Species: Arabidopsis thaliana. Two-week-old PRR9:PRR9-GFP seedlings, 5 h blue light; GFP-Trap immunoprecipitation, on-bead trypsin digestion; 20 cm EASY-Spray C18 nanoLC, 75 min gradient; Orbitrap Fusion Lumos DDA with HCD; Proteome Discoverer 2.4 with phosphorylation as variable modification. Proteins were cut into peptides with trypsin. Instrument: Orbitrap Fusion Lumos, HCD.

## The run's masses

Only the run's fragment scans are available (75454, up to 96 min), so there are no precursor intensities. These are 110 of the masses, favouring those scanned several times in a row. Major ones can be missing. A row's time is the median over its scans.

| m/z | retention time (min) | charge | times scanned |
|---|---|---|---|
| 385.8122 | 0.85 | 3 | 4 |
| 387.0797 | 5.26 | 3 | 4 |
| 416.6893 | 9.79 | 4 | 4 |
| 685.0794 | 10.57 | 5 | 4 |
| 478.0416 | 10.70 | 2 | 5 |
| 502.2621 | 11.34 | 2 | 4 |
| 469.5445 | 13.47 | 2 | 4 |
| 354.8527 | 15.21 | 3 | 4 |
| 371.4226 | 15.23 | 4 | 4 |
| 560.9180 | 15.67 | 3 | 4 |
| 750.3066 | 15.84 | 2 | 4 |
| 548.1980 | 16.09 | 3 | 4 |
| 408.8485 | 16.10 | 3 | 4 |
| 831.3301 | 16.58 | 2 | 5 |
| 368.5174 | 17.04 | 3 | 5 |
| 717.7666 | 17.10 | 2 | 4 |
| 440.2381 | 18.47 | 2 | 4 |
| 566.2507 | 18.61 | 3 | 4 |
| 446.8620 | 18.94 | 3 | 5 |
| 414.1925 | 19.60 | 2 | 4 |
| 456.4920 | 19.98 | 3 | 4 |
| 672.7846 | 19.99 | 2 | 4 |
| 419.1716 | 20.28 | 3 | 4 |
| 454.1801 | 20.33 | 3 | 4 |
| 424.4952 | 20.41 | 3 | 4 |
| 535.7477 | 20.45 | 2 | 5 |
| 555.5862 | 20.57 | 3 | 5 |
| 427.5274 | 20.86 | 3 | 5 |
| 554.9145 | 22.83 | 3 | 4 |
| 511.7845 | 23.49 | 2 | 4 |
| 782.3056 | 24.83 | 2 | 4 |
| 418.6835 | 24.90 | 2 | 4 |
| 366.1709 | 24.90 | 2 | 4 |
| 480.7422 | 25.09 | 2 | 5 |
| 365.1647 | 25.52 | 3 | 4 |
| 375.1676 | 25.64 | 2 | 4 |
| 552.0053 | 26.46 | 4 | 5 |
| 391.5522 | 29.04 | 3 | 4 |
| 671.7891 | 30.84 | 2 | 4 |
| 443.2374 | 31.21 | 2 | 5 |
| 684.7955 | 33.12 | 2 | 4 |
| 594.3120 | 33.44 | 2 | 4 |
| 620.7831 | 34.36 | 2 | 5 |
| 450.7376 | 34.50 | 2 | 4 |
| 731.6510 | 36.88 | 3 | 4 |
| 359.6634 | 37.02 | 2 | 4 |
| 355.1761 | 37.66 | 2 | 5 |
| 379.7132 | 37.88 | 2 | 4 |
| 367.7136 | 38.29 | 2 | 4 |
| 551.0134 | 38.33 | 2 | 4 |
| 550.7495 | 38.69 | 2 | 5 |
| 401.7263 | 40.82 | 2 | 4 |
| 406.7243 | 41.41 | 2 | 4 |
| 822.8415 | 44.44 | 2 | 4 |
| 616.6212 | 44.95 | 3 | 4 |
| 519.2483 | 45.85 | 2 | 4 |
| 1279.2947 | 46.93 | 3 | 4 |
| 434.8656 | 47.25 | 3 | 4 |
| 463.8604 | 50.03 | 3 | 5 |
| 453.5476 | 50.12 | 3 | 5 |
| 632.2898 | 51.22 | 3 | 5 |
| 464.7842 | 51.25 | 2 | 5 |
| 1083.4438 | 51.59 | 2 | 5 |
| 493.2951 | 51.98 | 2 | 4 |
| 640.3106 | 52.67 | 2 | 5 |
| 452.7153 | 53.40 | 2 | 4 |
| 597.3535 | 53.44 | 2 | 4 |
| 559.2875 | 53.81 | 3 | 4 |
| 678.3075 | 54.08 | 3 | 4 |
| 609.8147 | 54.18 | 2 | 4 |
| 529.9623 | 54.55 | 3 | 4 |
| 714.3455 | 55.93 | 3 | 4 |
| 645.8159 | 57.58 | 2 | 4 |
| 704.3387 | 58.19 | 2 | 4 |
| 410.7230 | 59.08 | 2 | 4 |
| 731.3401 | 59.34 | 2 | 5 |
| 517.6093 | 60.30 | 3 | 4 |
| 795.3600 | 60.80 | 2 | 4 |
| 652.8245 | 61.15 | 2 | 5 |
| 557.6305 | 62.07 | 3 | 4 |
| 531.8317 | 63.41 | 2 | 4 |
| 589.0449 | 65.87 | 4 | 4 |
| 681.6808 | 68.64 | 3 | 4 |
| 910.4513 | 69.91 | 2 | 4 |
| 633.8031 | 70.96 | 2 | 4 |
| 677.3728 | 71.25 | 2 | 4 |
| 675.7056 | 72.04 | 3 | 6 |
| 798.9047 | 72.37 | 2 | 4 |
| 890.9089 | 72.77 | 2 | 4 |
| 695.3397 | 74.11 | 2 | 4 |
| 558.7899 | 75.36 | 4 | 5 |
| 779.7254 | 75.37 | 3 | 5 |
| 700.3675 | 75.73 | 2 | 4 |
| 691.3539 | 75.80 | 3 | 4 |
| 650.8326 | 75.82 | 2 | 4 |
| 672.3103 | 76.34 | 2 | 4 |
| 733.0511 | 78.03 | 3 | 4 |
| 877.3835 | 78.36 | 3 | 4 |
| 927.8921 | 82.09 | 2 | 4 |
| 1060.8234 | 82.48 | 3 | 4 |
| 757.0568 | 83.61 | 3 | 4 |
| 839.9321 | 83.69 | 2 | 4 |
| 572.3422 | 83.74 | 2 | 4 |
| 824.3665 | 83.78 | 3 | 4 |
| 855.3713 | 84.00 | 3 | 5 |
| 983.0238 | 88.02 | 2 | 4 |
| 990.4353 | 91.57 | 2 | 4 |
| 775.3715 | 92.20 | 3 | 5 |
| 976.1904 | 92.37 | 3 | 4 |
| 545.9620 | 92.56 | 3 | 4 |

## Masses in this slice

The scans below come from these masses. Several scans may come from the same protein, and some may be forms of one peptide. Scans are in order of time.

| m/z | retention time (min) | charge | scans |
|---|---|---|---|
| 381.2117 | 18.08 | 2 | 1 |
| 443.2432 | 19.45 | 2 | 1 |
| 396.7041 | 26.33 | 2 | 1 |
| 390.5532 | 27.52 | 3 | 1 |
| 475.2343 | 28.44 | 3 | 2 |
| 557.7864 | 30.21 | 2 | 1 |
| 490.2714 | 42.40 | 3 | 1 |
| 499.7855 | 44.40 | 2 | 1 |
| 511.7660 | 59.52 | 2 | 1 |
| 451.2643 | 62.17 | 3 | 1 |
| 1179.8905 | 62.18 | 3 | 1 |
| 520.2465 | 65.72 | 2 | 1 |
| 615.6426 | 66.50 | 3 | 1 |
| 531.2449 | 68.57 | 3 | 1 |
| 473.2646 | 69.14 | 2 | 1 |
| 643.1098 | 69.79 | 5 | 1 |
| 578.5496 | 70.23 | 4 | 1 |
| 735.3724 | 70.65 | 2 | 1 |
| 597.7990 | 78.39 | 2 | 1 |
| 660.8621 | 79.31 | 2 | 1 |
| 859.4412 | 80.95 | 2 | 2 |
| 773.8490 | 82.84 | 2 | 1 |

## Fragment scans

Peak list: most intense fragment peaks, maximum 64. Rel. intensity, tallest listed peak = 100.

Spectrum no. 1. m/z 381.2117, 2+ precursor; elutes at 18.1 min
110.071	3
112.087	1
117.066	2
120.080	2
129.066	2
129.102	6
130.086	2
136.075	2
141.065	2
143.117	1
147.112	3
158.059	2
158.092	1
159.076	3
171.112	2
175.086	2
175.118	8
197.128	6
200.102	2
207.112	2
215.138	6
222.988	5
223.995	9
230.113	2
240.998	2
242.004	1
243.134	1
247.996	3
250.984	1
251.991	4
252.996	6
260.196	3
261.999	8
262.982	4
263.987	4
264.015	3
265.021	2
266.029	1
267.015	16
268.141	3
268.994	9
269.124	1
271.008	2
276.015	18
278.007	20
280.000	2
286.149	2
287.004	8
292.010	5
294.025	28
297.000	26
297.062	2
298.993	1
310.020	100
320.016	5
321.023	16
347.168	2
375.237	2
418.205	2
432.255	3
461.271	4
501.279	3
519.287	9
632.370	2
Peak labels: y1 +R 175.118 | y3 +TV 375.237 | y4 +G 432.255 | y5 +S 519.287 | y6 +L 632.370 | b2 +EL 243.134 | y1-NH3 158.092 | y5-H2O 501.279 | a2 215.138 | R-NH3 immonium 112.087
What it could be:
1. ELSGTVR [0.90]
Protein: Large ribosomal subunit protein uL11z (RPL12A, P50883) (or a close relative)

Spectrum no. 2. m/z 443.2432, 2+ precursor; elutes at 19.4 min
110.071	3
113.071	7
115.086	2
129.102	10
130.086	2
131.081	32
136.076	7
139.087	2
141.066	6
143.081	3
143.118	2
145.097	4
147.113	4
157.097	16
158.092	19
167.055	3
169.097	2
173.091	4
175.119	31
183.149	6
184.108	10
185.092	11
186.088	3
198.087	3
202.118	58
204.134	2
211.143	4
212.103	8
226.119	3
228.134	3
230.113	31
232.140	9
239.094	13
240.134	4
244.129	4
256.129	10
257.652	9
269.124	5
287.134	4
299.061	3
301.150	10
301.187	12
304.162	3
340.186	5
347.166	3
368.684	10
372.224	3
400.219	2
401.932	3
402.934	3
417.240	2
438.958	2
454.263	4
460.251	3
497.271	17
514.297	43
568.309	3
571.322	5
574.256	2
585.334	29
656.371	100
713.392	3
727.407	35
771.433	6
Peak labels: y1 +R 175.119 | y2 +E 304.162 | y4 +PI 514.297 | y4^2+ 257.652 | y5 +A 585.334 | y6 +A 656.371 | y7 +A 727.407 | b2 +(+57.02)-TA 230.113 | b3 +A 301.150 | y1-NH3 158.092 | y2-NH3 287.134 | y3-NH3 400.219 | y4-NH3 497.271 | y5-NH3 568.309 | b2-H2O 212.103 | a1 131.081 | a2 202.118 | int AA-CO 115.086 | int AA 143.081 | int AP 169.097 | int PI-CO 183.149 | int PI 211.143 | int AAP 240.134 | int PIE 340.186
What it could be:
1. (+57.02)-TAAAPIER [0.90]
Protein: ADP,ATP carrier protein 1, mitochondrial (AAC1, P31167) (or a close relative)

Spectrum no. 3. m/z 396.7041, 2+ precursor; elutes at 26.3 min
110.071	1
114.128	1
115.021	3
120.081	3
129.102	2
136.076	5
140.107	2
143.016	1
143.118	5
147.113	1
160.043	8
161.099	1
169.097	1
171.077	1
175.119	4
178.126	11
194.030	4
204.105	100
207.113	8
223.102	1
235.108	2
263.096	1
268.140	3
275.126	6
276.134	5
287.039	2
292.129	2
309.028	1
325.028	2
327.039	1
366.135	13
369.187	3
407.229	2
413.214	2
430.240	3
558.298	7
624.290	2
Peak labels: y1 +R 175.119 | y4 +PGT 430.240 | y6 +GA 558.298 | b2 +SF 235.108 | b3 +G 292.129 | y4-NH3 413.214 | a2 207.113 | F immonium 120.081
What it could be:
1. SFGAPGTR [0.90]
Protein: Carbamoyl phosphate synthase small chain, chloroplastic (CARA, Q9LVW7)

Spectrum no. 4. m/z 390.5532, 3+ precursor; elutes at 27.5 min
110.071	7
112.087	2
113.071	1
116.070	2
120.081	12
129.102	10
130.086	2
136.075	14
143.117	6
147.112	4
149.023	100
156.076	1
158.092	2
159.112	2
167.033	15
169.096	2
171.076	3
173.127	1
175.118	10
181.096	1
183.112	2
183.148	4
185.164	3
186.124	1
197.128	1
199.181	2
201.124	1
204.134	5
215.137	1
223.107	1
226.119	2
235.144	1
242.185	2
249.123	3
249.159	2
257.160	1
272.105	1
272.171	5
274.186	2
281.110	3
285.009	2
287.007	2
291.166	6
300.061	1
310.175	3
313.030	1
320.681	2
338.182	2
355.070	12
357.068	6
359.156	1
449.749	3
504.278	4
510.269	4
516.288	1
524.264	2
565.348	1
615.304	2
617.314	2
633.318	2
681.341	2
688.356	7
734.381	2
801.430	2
Peak labels: y1 +R 175.118 | y2 +P 272.171 | y5 +GC(+57.02)K 617.314 | y6 +A 688.356 | y7 +L 801.430 | b2 +VT 201.124 | b9^2+ 449.749 | y1-NH3 158.092 | b2-H2O 183.112 | a2 173.127 | R-NH3 immonium 112.087
What it could be:
1. VTAPLAGC(+57.02)KPR [0.90]
Protein: Protein TRANSPARENT TESTA 9 (TT9, Q8W4P9)

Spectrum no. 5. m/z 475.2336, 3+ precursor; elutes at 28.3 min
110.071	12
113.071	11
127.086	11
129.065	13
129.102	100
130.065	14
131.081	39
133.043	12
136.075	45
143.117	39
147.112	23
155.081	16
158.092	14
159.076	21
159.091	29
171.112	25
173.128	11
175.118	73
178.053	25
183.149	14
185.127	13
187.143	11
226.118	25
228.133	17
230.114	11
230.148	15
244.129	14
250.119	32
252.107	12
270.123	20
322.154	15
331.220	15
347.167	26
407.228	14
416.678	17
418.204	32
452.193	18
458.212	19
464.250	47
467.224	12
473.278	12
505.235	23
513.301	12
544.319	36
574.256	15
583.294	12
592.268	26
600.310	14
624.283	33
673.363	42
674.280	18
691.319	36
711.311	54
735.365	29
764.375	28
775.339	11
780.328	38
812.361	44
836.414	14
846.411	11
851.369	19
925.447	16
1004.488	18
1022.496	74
Peak labels: y1 +K 147.112 | y3 +PY 407.228 | y4 +G 464.250 | y5 +C(+57.02) 624.283 | y6 +S 711.311 | y7 +T 812.361 | y8 +L 925.447 | y9 +P 1022.496 | b2 +AS 159.076 | y1-H2O 129.102 | y9-H2O 1004.488 | a2 131.081 | C(cam) immonium 133.043 | Y immonium 136.075
What it could be:
1. ASDKPLTSC(+57.02)GPYK [0.99]
Protein: AT4g12830/T20K18_180 (At4g12830, Q93ZN4)

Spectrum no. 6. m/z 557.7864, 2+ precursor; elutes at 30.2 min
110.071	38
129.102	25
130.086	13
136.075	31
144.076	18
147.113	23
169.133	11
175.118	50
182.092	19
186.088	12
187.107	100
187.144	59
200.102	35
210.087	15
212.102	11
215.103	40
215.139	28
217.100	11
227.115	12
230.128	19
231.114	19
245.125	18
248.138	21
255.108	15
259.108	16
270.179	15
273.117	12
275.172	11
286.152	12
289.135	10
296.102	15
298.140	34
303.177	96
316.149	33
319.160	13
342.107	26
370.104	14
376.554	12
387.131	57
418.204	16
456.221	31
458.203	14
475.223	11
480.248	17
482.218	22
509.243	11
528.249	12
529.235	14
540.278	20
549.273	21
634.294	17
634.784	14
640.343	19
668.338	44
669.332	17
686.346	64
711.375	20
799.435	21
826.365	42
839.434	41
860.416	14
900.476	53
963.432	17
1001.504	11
Peak labels: -
What it could be: no reliable match

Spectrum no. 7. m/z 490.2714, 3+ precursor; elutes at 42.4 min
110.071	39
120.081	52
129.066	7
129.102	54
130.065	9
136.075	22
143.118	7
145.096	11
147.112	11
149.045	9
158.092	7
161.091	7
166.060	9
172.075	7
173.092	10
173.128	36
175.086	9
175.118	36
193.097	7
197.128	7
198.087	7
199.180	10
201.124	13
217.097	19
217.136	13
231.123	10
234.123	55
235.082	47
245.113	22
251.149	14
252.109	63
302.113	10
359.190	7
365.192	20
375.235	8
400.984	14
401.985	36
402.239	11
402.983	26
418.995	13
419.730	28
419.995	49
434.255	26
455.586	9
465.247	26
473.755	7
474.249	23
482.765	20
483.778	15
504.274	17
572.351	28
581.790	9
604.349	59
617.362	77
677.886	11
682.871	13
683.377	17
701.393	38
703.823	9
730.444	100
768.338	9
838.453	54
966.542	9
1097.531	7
Peak labels: y1 +R 175.118 | y5 572.351 | y6 +E 701.393 | y7 +H 838.453 | y7^2+ 419.730 | y8 +K 966.542 | y8^2+ 483.778 | y11^2+ +GAI 604.349 | y12^2+ +F 677.886 | y1-NH3 158.092 | y6-H2O 683.377 | b3-NH3 302.113 | a2 234.123 | H immonium 110.071 | F immonium 120.081
What it could be:
1. NFGAIKHEGIQVR [0.99]
Protein: Nuclear transport factor 2 (NTF2, Q9FME2)

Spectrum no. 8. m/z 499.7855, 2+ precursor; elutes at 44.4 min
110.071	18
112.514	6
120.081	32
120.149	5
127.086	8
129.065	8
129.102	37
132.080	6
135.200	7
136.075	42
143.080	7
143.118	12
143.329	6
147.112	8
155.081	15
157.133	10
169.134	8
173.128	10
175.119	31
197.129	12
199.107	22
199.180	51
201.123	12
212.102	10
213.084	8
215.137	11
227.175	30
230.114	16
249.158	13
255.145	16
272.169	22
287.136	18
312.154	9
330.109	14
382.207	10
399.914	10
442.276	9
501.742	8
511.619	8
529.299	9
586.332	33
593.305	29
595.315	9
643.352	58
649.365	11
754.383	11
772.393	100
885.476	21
Peak labels: y1 +R 175.119 | y2 +P 272.169 | y4 +GI 442.276 | y6 +GS 586.332 | y7 +G 643.352 | y8 +E 772.393 | y9 +L 885.476 | b2 +IL 227.175 | y2-NH3 255.145 | y8-H2O 754.383 | a2 199.180
What it could be:
1. ILEGGSGIPR [0.99]
Protein: Casein kinase 1-like protein 3 (CKL3, Q93Z18)

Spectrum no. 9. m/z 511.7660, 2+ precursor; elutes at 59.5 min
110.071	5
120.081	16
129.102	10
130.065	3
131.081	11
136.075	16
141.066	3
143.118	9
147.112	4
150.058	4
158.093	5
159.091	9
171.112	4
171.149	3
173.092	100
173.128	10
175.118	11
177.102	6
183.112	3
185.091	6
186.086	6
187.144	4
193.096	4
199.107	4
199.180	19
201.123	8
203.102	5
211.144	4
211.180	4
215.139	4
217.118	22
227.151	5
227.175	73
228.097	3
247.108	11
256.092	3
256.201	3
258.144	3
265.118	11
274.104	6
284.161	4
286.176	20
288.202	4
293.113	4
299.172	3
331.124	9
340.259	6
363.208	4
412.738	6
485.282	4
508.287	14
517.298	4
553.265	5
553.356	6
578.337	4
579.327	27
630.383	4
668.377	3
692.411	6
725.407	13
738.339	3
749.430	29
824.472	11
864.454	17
Peak labels: y1 +R 175.118 | y4 +GLY 508.287 | y5 +A 579.327 | y6 +I 692.411 | y7 +G 749.430 | y8 +D 864.454 | b2 +(+57.02)-TD 274.104 | b3 +G 331.124 | y1-NH3 158.093 | b2-H2O 256.092 | a1 131.081 | int GIAG 299.172 | Y immonium 136.075
What it could be:
1. (+57.02)-TDGIAGLYR [0.85]
2. other [0.15]
Protein: ADP,ATP carrier protein 1, mitochondrial (AAC1, P31167)

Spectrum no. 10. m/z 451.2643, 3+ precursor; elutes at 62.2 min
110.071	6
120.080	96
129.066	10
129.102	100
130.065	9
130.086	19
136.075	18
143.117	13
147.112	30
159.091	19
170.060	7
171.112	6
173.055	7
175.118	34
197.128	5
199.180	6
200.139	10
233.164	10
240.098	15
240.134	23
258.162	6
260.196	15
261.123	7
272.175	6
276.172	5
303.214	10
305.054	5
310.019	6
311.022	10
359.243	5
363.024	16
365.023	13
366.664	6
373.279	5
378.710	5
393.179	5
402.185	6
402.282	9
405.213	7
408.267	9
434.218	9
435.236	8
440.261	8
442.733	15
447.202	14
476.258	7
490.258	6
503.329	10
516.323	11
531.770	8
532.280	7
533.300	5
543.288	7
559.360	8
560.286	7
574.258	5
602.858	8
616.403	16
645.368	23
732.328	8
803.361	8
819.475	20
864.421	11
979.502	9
Peak labels: y1 +K 147.112 | y2 +I 260.196 | y3 +I 373.279 | y4 +W 559.360 | y6 +PY 819.475 | y9^2+ +KEK 602.858 | b2 +FK 276.172 | b3 +E 405.213 | b4 +K 533.300 | b7 +PYW 979.502 | b7^2+ 490.258 | y1-H2O 129.102 | y1-NH3 130.086 | b2-H2O 258.162 | int PYW 447.202 | int PYWI 560.286 | F immonium 120.080 | Y immonium 136.075 | W immonium 159.091
What it could be:
1. FKEKPYWIIK [0.99]
Protein: Cysteine protease RD19A (RD19A, P43296)

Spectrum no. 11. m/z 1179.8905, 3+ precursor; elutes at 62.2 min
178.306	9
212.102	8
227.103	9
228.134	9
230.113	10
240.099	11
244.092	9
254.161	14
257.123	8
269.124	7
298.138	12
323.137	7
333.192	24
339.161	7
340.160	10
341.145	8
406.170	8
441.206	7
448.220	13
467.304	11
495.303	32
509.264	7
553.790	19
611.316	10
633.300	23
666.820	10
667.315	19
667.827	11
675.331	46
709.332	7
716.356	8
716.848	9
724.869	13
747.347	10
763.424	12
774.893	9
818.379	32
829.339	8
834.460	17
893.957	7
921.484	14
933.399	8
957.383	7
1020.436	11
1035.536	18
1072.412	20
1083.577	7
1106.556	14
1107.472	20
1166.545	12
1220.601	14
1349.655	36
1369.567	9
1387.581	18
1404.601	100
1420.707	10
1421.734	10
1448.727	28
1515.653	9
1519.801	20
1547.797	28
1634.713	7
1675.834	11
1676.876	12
Peak labels: y2 +WK 333.192 | y3 +D 448.220 | y5 +GQ 633.300 | y6 +N 747.347 | y7 +A 818.379 | y8 +D 933.399 | y9 +S 1020.436 | y10 +S 1107.472 | y13 +PEA 1404.601 | b2 +RP 254.161 | b4 +QL 495.303 | b7 +PGN 763.424 | b8 +A 834.460 | b9 +S 921.484 | b10 +N 1035.536 | b11 +A 1106.556 | b11^2+ 553.790 | b12 +N 1220.601 | b13 +E 1349.655 | b13^2+ 675.331 | b14 +V 1448.727 | b14^2+ 724.869 | b15 +V 1547.797 | b16 +Q 1675.834 | y13-NH3 1387.581 | y14-NH3 1515.653 | b10-H2O^2+ 509.264 | b13-NH3^2+ 666.820 | b14-NH3^2+ 716.356 | b17-NH3^2+ 893.957 | a15 1519.801 | int QT-H2O 212.102 | int PE 227.103 | int VQ 228.134 | int QT 230.113 | int NE 244.092 | int QQ 257.123 | int PGN 269.124 | int PEA 298.138 | int PGNA 340.160
What it could be:
1. RPQLPGNASNANEVVQQTTQPEASSDANGQDWK [0.99]
Protein: DEAD-box ATP-dependent RNA helicase 12 (RH12, Q9M2E0)

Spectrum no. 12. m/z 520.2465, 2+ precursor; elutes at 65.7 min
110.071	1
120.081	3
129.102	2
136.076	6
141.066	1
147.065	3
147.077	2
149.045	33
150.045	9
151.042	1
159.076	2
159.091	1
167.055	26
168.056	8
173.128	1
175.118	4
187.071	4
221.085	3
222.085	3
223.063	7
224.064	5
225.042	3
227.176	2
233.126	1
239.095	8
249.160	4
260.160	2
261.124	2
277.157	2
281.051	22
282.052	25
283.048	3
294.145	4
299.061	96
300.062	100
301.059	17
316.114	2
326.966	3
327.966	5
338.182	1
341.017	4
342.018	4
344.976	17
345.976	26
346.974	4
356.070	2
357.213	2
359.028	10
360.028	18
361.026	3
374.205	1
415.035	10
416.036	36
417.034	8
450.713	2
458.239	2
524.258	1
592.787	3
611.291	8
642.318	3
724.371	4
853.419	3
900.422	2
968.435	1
Peak labels: -
What it could be: unknown

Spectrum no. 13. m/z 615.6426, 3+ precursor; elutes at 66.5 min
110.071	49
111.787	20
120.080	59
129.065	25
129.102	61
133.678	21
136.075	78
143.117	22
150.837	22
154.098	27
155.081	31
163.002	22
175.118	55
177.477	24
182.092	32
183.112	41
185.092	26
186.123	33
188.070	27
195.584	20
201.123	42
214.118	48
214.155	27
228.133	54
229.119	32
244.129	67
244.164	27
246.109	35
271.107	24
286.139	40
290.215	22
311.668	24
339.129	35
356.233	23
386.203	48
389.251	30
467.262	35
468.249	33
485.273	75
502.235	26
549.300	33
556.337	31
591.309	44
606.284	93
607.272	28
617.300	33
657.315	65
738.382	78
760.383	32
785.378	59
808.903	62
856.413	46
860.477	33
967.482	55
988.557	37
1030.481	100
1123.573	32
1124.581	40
Peak labels: y1 +R 175.118 | y3 +LT 389.251 | y5 +SD 591.309 | y6 +F 738.382 | y8 +TQ 967.482 | y10 +GV 1123.573 | y14^2+ 760.383 | y15^2+ +P 808.903 | b2 +LD 229.119 | b15^2+ 785.378 | y3-H2O^2+ 186.123 | y4-NH3^2+ 244.129 | a2 201.123 | int GVTQ 386.203 | H immonium 110.071 | F immonium 120.080 | y10 isotope 1124.581
What it could be:
1. LDPSATHGVTQFSDLTR [0.99]
Protein: Cysteine protease RD19A (RD19A, P43296)

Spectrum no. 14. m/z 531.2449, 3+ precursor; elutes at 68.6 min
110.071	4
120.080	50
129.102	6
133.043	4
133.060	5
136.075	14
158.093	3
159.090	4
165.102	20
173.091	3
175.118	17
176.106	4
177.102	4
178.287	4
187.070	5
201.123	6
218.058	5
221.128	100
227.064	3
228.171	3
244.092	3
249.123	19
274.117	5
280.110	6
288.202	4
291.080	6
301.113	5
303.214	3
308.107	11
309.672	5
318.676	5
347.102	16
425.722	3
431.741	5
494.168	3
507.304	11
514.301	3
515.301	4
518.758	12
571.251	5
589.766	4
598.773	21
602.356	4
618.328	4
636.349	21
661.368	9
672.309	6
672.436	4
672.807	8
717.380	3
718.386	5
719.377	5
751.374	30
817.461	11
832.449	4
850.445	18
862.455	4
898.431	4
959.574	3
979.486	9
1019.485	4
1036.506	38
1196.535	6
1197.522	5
Peak labels: y1 +R 175.118 | y2 +K 303.214 | y4 +GF 507.304 | y5 +E 636.349 | y5^2+ 318.676 | y6 +D 751.374 | y7 +V 850.445 | y7^2+ 425.722 | y8 +E 979.486 | y9 +G 1036.506 | y9^2+ 518.758 | y10 +C(+57.02) 1196.535 | y10^2+ 598.773 | y11^2+ +F 672.309 | b2 +TF 249.123 | y1-NH3 158.093 | y5-H2O 618.328 | y5-H2O^2+ 309.672 | y9-NH3 1019.485 | y10-H2O^2+ 589.766 | a2 221.128 | int GE 187.070 | int C(+57.02)G 218.058 | int FC(+57.02)-CO 280.110 | int FC(+57.02) 308.107 | int C(+57.02)GE 347.102 | int FC(+57.02)GE 494.168 | F immonium 120.080 | C(cam) immonium 133.043 | y11^2+ isotope 672.807
What it could be:
1. TFFC(+57.02)GEVDEGFKR [0.99]
Protein: Methionine aminopeptidase 1B, chloroplastic (MAP1B, Q9FV52)
Apparently also in the isolation window: DQGVFPEIR (2+, m/z 530.77): b2 244.092 | y2 288.202 | b3 301.113 | y4 514.301 | y5 661.368 | y7 817.461

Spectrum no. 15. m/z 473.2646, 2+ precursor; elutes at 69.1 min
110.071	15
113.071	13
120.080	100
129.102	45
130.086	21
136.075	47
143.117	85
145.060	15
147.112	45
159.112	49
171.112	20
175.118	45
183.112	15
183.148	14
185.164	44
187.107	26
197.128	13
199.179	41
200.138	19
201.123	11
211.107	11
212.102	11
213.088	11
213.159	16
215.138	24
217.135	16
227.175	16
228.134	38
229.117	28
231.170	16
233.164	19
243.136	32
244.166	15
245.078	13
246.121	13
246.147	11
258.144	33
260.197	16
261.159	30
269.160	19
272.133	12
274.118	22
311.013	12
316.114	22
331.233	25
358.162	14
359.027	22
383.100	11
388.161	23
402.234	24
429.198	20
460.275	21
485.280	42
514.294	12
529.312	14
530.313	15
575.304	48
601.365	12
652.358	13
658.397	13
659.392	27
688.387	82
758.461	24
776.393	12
Peak labels: y1 +K 147.112 | y2 +L 260.197 | y3 +A 331.233 | y4 +E 460.275 | y5 +D 575.304 | y6 +L 688.387 | b2 +SG 145.060 | b3 +L 258.144 | y1-H2O 129.102 | y1-NH3 130.086
What it could be:
1. SGLLDEALK [0.99]
Protein: Pentatricopeptide repeat-containing protein At5g13270, chloroplastic (PCMP-H90, Q9LYU9)

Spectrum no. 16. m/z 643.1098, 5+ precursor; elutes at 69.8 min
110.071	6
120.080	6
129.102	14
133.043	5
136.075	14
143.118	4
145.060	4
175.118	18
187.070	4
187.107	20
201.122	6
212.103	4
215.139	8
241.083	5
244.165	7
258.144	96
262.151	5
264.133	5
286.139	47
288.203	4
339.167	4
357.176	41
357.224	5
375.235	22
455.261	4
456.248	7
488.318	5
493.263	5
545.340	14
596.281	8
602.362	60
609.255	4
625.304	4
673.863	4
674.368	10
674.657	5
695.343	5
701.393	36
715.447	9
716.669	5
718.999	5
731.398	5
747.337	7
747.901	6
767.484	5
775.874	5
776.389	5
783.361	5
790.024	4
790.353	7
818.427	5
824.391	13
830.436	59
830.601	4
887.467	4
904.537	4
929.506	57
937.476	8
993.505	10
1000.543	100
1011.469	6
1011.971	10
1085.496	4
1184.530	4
Peak labels: y1 +R 175.118 | y2 +S 262.151 | y3 +I 375.235 | y4 +I 488.318 | y5 +G 545.340 | y6 +G 602.362 | y7 +L 715.447 | b6 596.281 | b7 +V 695.343 | b8 +E 824.391 | b9 +L 937.476 | b15^2+ 775.874 | b19^2+ 1011.469 | b19^3+ 674.657 | b22^2+ +C(+57.02)GE 1184.530 | b22^3+ 790.024 | y3-H2O 357.224 | b7-H2O^2+ 339.167 | int VQE 357.176 | int NLVE 456.248 | H immonium 110.071 | C(cam) immonium 133.043 | b22^3+ isotope 790.353 | b19^2+ isotope 1011.971
What it could be:
1. SSGHNLVELPNAGHHVQEDC(+57.02)GEELGGIISR [0.90]
Protein: AT4g12830/T20K18_180 (At4g12830, Q93ZN4)

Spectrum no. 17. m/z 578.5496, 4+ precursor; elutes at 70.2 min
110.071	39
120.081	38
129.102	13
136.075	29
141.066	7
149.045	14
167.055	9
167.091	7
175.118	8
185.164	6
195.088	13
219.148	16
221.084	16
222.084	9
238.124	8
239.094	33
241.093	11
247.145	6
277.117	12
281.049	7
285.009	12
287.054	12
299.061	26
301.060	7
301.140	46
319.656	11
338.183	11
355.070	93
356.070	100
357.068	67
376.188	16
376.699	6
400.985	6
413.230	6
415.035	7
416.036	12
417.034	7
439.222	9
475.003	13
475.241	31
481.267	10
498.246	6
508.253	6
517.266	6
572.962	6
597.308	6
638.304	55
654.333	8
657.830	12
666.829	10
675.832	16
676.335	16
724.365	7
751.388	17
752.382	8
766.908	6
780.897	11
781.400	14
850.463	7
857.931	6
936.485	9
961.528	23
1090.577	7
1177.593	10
Peak labels: y1 +R 175.118 | y2 +Y 338.183 | y3 +H 475.241 | y3^2+ 238.124 | y4 +Y 638.304 | y4^2+ 319.656 | y7 +PLI 961.528 | y7^2+ 481.267 | y8 +E 1090.577 | y9 +S 1177.593 | y10^2+ +H 657.830 | y14^2+ 857.931 | b2 +FV 247.145 | b5 +GHG 498.246 | b6 +V 597.308 | b7 +G 654.333 | b8 +P 751.388 | b9 +V 850.463 | b13^2+ 675.832 | b14^2+ +P 724.365 | b15^2+ +L 780.897 | b13-H2O^2+ 666.829 | a2 219.148 | H immonium 110.071 | F immonium 120.081 | Y immonium 136.075 | b13^2+ isotope 676.335 | b15^2+ isotope 781.400
What it could be:
1. FVGHGVGPVFHSEPLIYHYR [0.99]
Protein: Methionine aminopeptidase 1B, chloroplastic (MAP1B, Q9FV52)

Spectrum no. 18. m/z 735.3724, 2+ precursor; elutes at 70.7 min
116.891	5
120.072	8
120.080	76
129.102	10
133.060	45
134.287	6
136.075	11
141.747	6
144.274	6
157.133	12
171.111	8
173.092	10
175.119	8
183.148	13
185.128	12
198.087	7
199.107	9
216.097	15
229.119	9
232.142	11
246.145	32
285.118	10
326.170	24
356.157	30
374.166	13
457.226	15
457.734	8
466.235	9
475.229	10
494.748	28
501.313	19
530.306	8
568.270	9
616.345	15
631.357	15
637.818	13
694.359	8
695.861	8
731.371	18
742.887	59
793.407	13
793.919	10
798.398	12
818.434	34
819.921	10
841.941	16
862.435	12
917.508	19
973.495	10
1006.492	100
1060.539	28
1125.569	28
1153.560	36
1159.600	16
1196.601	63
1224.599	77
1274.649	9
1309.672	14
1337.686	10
Peak labels: y1 +N 133.060 | y2 +L 246.145 | b4 530.306 | b5 +T 631.357 | b8 +SGS 862.435 | b10 +SG 1006.492 | b11 +F 1153.560 | b12 +A 1224.599 | b13 +L 1337.686 | y2-NH3 229.119 | b9-H2O^2+ 466.235 | b10-H2O^2+ 494.748 | a11 1125.569 | a12 1196.601 | int AL-CO 157.133 | int AL 185.128 | F immonium 120.080 | Y immonium 136.075
What it could be:
1. RPYLTSGSSGFALN [0.99]
Protein: AT4g12830/T20K18_180 (At4g12830, Q93ZN4)

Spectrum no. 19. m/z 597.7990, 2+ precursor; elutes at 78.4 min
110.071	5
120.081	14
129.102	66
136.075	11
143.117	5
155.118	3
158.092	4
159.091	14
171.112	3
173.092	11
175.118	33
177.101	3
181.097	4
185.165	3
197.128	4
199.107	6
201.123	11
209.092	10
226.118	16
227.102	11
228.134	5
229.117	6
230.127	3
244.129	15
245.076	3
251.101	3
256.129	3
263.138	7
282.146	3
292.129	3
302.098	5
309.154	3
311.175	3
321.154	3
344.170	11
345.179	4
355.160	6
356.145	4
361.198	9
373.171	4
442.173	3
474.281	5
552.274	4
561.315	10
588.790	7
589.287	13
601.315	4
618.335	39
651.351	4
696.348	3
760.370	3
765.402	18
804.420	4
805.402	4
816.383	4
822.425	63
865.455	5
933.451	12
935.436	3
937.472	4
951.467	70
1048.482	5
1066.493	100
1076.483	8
Peak labels: y1 +R 175.118 | y2 +W 361.198 | y3 +L 474.281 | y4 +S 561.315 | y5 +G 618.335 | y6 +F 765.402 | y7 +G 822.425 | y8 +E 951.467 | y9 +D 1066.493 | b2 +KD 244.129 | b3 +E 373.171 | y1-NH3 158.092 | y2-NH3 344.170 | y7-H2O 804.420 | y7-NH3 805.402 | y8-H2O 933.451 | y9-H2O 1048.482 | b2-H2O 226.118 | b2-NH3 227.102 | b3-H2O 355.160 | b3-NH3 356.145 | b8-H2O 816.383 | a3 345.179 | precursor-H2O^2+ 588.790 | precursor-NH3^2+ 589.287 | int SL 201.123 | int DE 245.076 | int FGS 292.129 | int DEG 302.098 | F immonium 120.081 | W immonium 159.091
What it could be:
1. KDEGFGSLWR [0.99]
Protein: ADP,ATP carrier protein 1, mitochondrial (AAC1, P31167)

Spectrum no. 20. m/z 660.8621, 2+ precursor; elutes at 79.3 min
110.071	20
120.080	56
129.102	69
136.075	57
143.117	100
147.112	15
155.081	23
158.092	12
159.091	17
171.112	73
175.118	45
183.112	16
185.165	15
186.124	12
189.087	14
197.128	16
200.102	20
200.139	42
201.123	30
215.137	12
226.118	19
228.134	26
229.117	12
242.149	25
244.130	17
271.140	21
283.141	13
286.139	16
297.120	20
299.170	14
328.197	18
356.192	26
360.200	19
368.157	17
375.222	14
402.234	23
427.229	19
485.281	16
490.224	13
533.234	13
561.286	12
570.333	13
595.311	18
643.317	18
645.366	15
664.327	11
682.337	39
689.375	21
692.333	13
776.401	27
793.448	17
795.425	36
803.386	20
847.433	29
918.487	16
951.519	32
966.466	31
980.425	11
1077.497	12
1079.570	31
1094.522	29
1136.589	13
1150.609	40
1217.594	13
Peak labels: y3 +DKL 375.222 | y5 +GY 595.311 | y6 +S 682.337 | y7 +L 795.425 | y9 +GV 951.519 | y11 +GA 1079.570 | y12 +A 1150.609 | b2 +AV 171.112 | b3 +A 242.149 | b4 +G 299.170 | b6 +AG 427.229 | y6-H2O 664.327 | a2 143.117 | int AGA 200.102 | int VAG 228.134 | Y immonium 136.075
What it could be:
1. AVAGAGVLSGYDKL [0.99]
Protein: ADP,ATP carrier protein 1, mitochondrial (AAC1, P31167)

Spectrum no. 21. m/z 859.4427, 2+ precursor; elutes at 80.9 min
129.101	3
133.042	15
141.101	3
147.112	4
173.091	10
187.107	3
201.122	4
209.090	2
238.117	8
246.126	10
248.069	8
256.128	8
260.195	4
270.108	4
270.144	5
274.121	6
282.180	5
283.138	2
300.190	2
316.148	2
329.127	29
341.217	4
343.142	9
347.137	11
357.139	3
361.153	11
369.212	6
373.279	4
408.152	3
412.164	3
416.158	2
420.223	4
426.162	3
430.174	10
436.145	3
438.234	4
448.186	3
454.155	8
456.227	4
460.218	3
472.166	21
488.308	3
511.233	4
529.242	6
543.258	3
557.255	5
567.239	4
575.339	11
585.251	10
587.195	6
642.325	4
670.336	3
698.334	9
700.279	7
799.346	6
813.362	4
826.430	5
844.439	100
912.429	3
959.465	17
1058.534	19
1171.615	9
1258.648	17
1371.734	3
Peak labels: y1 +K 147.112 | y2 +I 260.195 | y3 +I 373.279 | y4 +D 488.308 | y5 +S 575.339 | y8 +PGD 844.439 | y9 +D 959.465 | y10 +V 1058.534 | y11 +I 1171.615 | y12 +S 1258.648 | y13 +L 1371.734 | b2 +VS 187.107 | b3 +C(+57.02) 347.137 | b4 +L 460.218 | y1-H2O 129.101 | y8-H2O 826.430 | b3-H2O 329.127 | b5-H2O 529.242 | b6-H2O 642.325 | int LS 201.122 | int C(+57.02)L-CO 246.126 | int SC(+57.02) 248.069 | int DPG 270.108 | int C(+57.02)L 274.121 | int SIV-H2O 282.180 | int SIV 300.190 | int SDI 316.148 | int SC(+57.02)L-H2O 343.142 | int PGDS 357.139 | int SC(+57.02)L 361.153 | int SC(+57.02)LS 448.186 | int PGDSD 472.166 | int PGDSDI 585.251 | C(cam) immonium 133.042
What it could be:
1. VSC(+57.02)LSIVDPGDSDIIK [0.90]
Protein: Large ribosomal subunit protein eL30x (RPL30C, Q9LSA3) (or a close relative)

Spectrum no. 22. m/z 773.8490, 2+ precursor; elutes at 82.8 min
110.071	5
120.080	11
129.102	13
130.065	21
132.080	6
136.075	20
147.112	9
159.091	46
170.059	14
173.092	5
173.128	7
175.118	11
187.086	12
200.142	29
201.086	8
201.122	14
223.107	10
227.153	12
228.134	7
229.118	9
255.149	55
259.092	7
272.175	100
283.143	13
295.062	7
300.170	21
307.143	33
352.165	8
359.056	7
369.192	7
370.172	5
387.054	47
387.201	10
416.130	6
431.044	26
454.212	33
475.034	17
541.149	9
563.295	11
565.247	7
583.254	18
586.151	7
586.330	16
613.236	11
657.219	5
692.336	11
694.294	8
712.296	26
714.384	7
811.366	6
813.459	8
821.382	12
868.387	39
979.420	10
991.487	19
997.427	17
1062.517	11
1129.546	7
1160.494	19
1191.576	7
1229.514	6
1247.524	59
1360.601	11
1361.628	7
Peak labels: y1 +K 147.112 | y2 +C(+57.02) 307.143 | y3 +F 454.212 | y4 +E 583.254 | y5 +E 712.296 | y6 +V 811.366 | y7 +G 868.387 | y8 +E 997.427 | y9 +Y 1160.494 | y10 +S 1247.524 | y11 +L 1360.601 | b2 +WL 300.170 | b3 +S 387.201 | y1-H2O 129.102 | y4-H2O 565.247 | y8-H2O 979.420 | y10-H2O 1229.514 | b3-H2O 369.192 | a2 272.175 | int LS-CO 173.128 | int LS 201.122 | int VE 229.118 | int EE 259.092 | F immonium 120.080 | Y immonium 136.075 | W immonium 159.091
What it could be:
1. WLSYEGVEEFC(+57.02)K [0.99]
Protein: AT4g12830/T20K18_180 (At4g12830, Q93ZN4)

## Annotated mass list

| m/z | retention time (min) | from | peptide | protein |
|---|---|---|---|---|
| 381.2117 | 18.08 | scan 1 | ELSGTVR | RPL12A (or a close relative) |
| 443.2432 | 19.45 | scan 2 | (+57.02)-TAAAPIER | AAC1 (or a close relative) |
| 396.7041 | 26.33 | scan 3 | SFGAPGTR | CARA |
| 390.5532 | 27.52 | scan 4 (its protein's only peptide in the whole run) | VTAPLAGC(+57.02)KPR | TT9 (rests on one peptide) |
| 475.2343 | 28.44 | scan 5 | ASDKPLTSC(+57.02)GPYK | AT4g12830/T20K18_180 (Q93ZN4) |
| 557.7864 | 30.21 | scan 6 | no label | - |
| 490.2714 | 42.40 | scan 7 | NFGAIKHEGIQVR | NTF2 |
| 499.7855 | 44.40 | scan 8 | ILEGGSGIPR | CKL3 |
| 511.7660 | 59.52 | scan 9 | (+57.02)-TDGIAGLYR | AAC1 |
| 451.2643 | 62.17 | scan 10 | FKEKPYWIIK | RD19A |
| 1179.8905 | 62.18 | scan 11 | RPQLPGNASNANEVVQQTTQPEASSDANGQDWK | RH12 |
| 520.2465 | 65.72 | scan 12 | no label | - |
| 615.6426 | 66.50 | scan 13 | LDPSATHGVTQFSDLTR | RD19A |
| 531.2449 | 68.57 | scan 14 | TFFC(+57.02)GEVDEGFKR | MAP1B |
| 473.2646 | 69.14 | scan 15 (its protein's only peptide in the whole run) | SGLLDEALK | PCMP-H90 (rests on one peptide) |
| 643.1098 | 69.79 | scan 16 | SSGHNLVELPNAGHHVQEDC(+57.02)GEELGGIISR | AT4g12830/T20K18_180 (Q93ZN4) |
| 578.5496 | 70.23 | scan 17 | FVGHGVGPVFHSEPLIYHYR | MAP1B |
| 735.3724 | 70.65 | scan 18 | RPYLTSGSSGFALN | AT4g12830/T20K18_180 (Q93ZN4) |
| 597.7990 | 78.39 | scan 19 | KDEGFGSLWR | AAC1 |
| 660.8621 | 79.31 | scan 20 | AVAGAGVLSGYDKL | AAC1 |
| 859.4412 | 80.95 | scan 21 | VSC(+57.02)LSIVDPGDSDIIK | RPL30C (or a close relative) |
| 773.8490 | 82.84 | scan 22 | WLSYEGVEEFC(+57.02)K | AT4g12830/T20K18_180 (Q93ZN4) |

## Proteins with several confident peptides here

- Scans 2, 9, 19 and 20: 4 peptides of ADP,ATP carrier protein 1, mitochondrial (AAC1, P31167). These scans cover residues 96-103, 136-145, 242-250 and 354-367 of its 381 residues. 1 of the peptides could also come from a close relative.
- Scans 5, 16, 18 and 22: 4 peptides of AT4g12830/T20K18_180 (At4g12830, Q93ZN4). These scans cover residues 268-280, 291-304 and 344-385 of its 393 residues.
- Scans 10 and 13: 2 peptides of Cysteine protease RD19A (RD19A, P43296). These scans cover residues 88-104 and 319-328 of its 368 residues.
- Scans 14 and 17: 2 peptides of Methionine aminopeptidase 1B, chloroplastic (MAP1B, Q9FV52). These scans cover residues 231-243 and 287-306 of its 369 residues.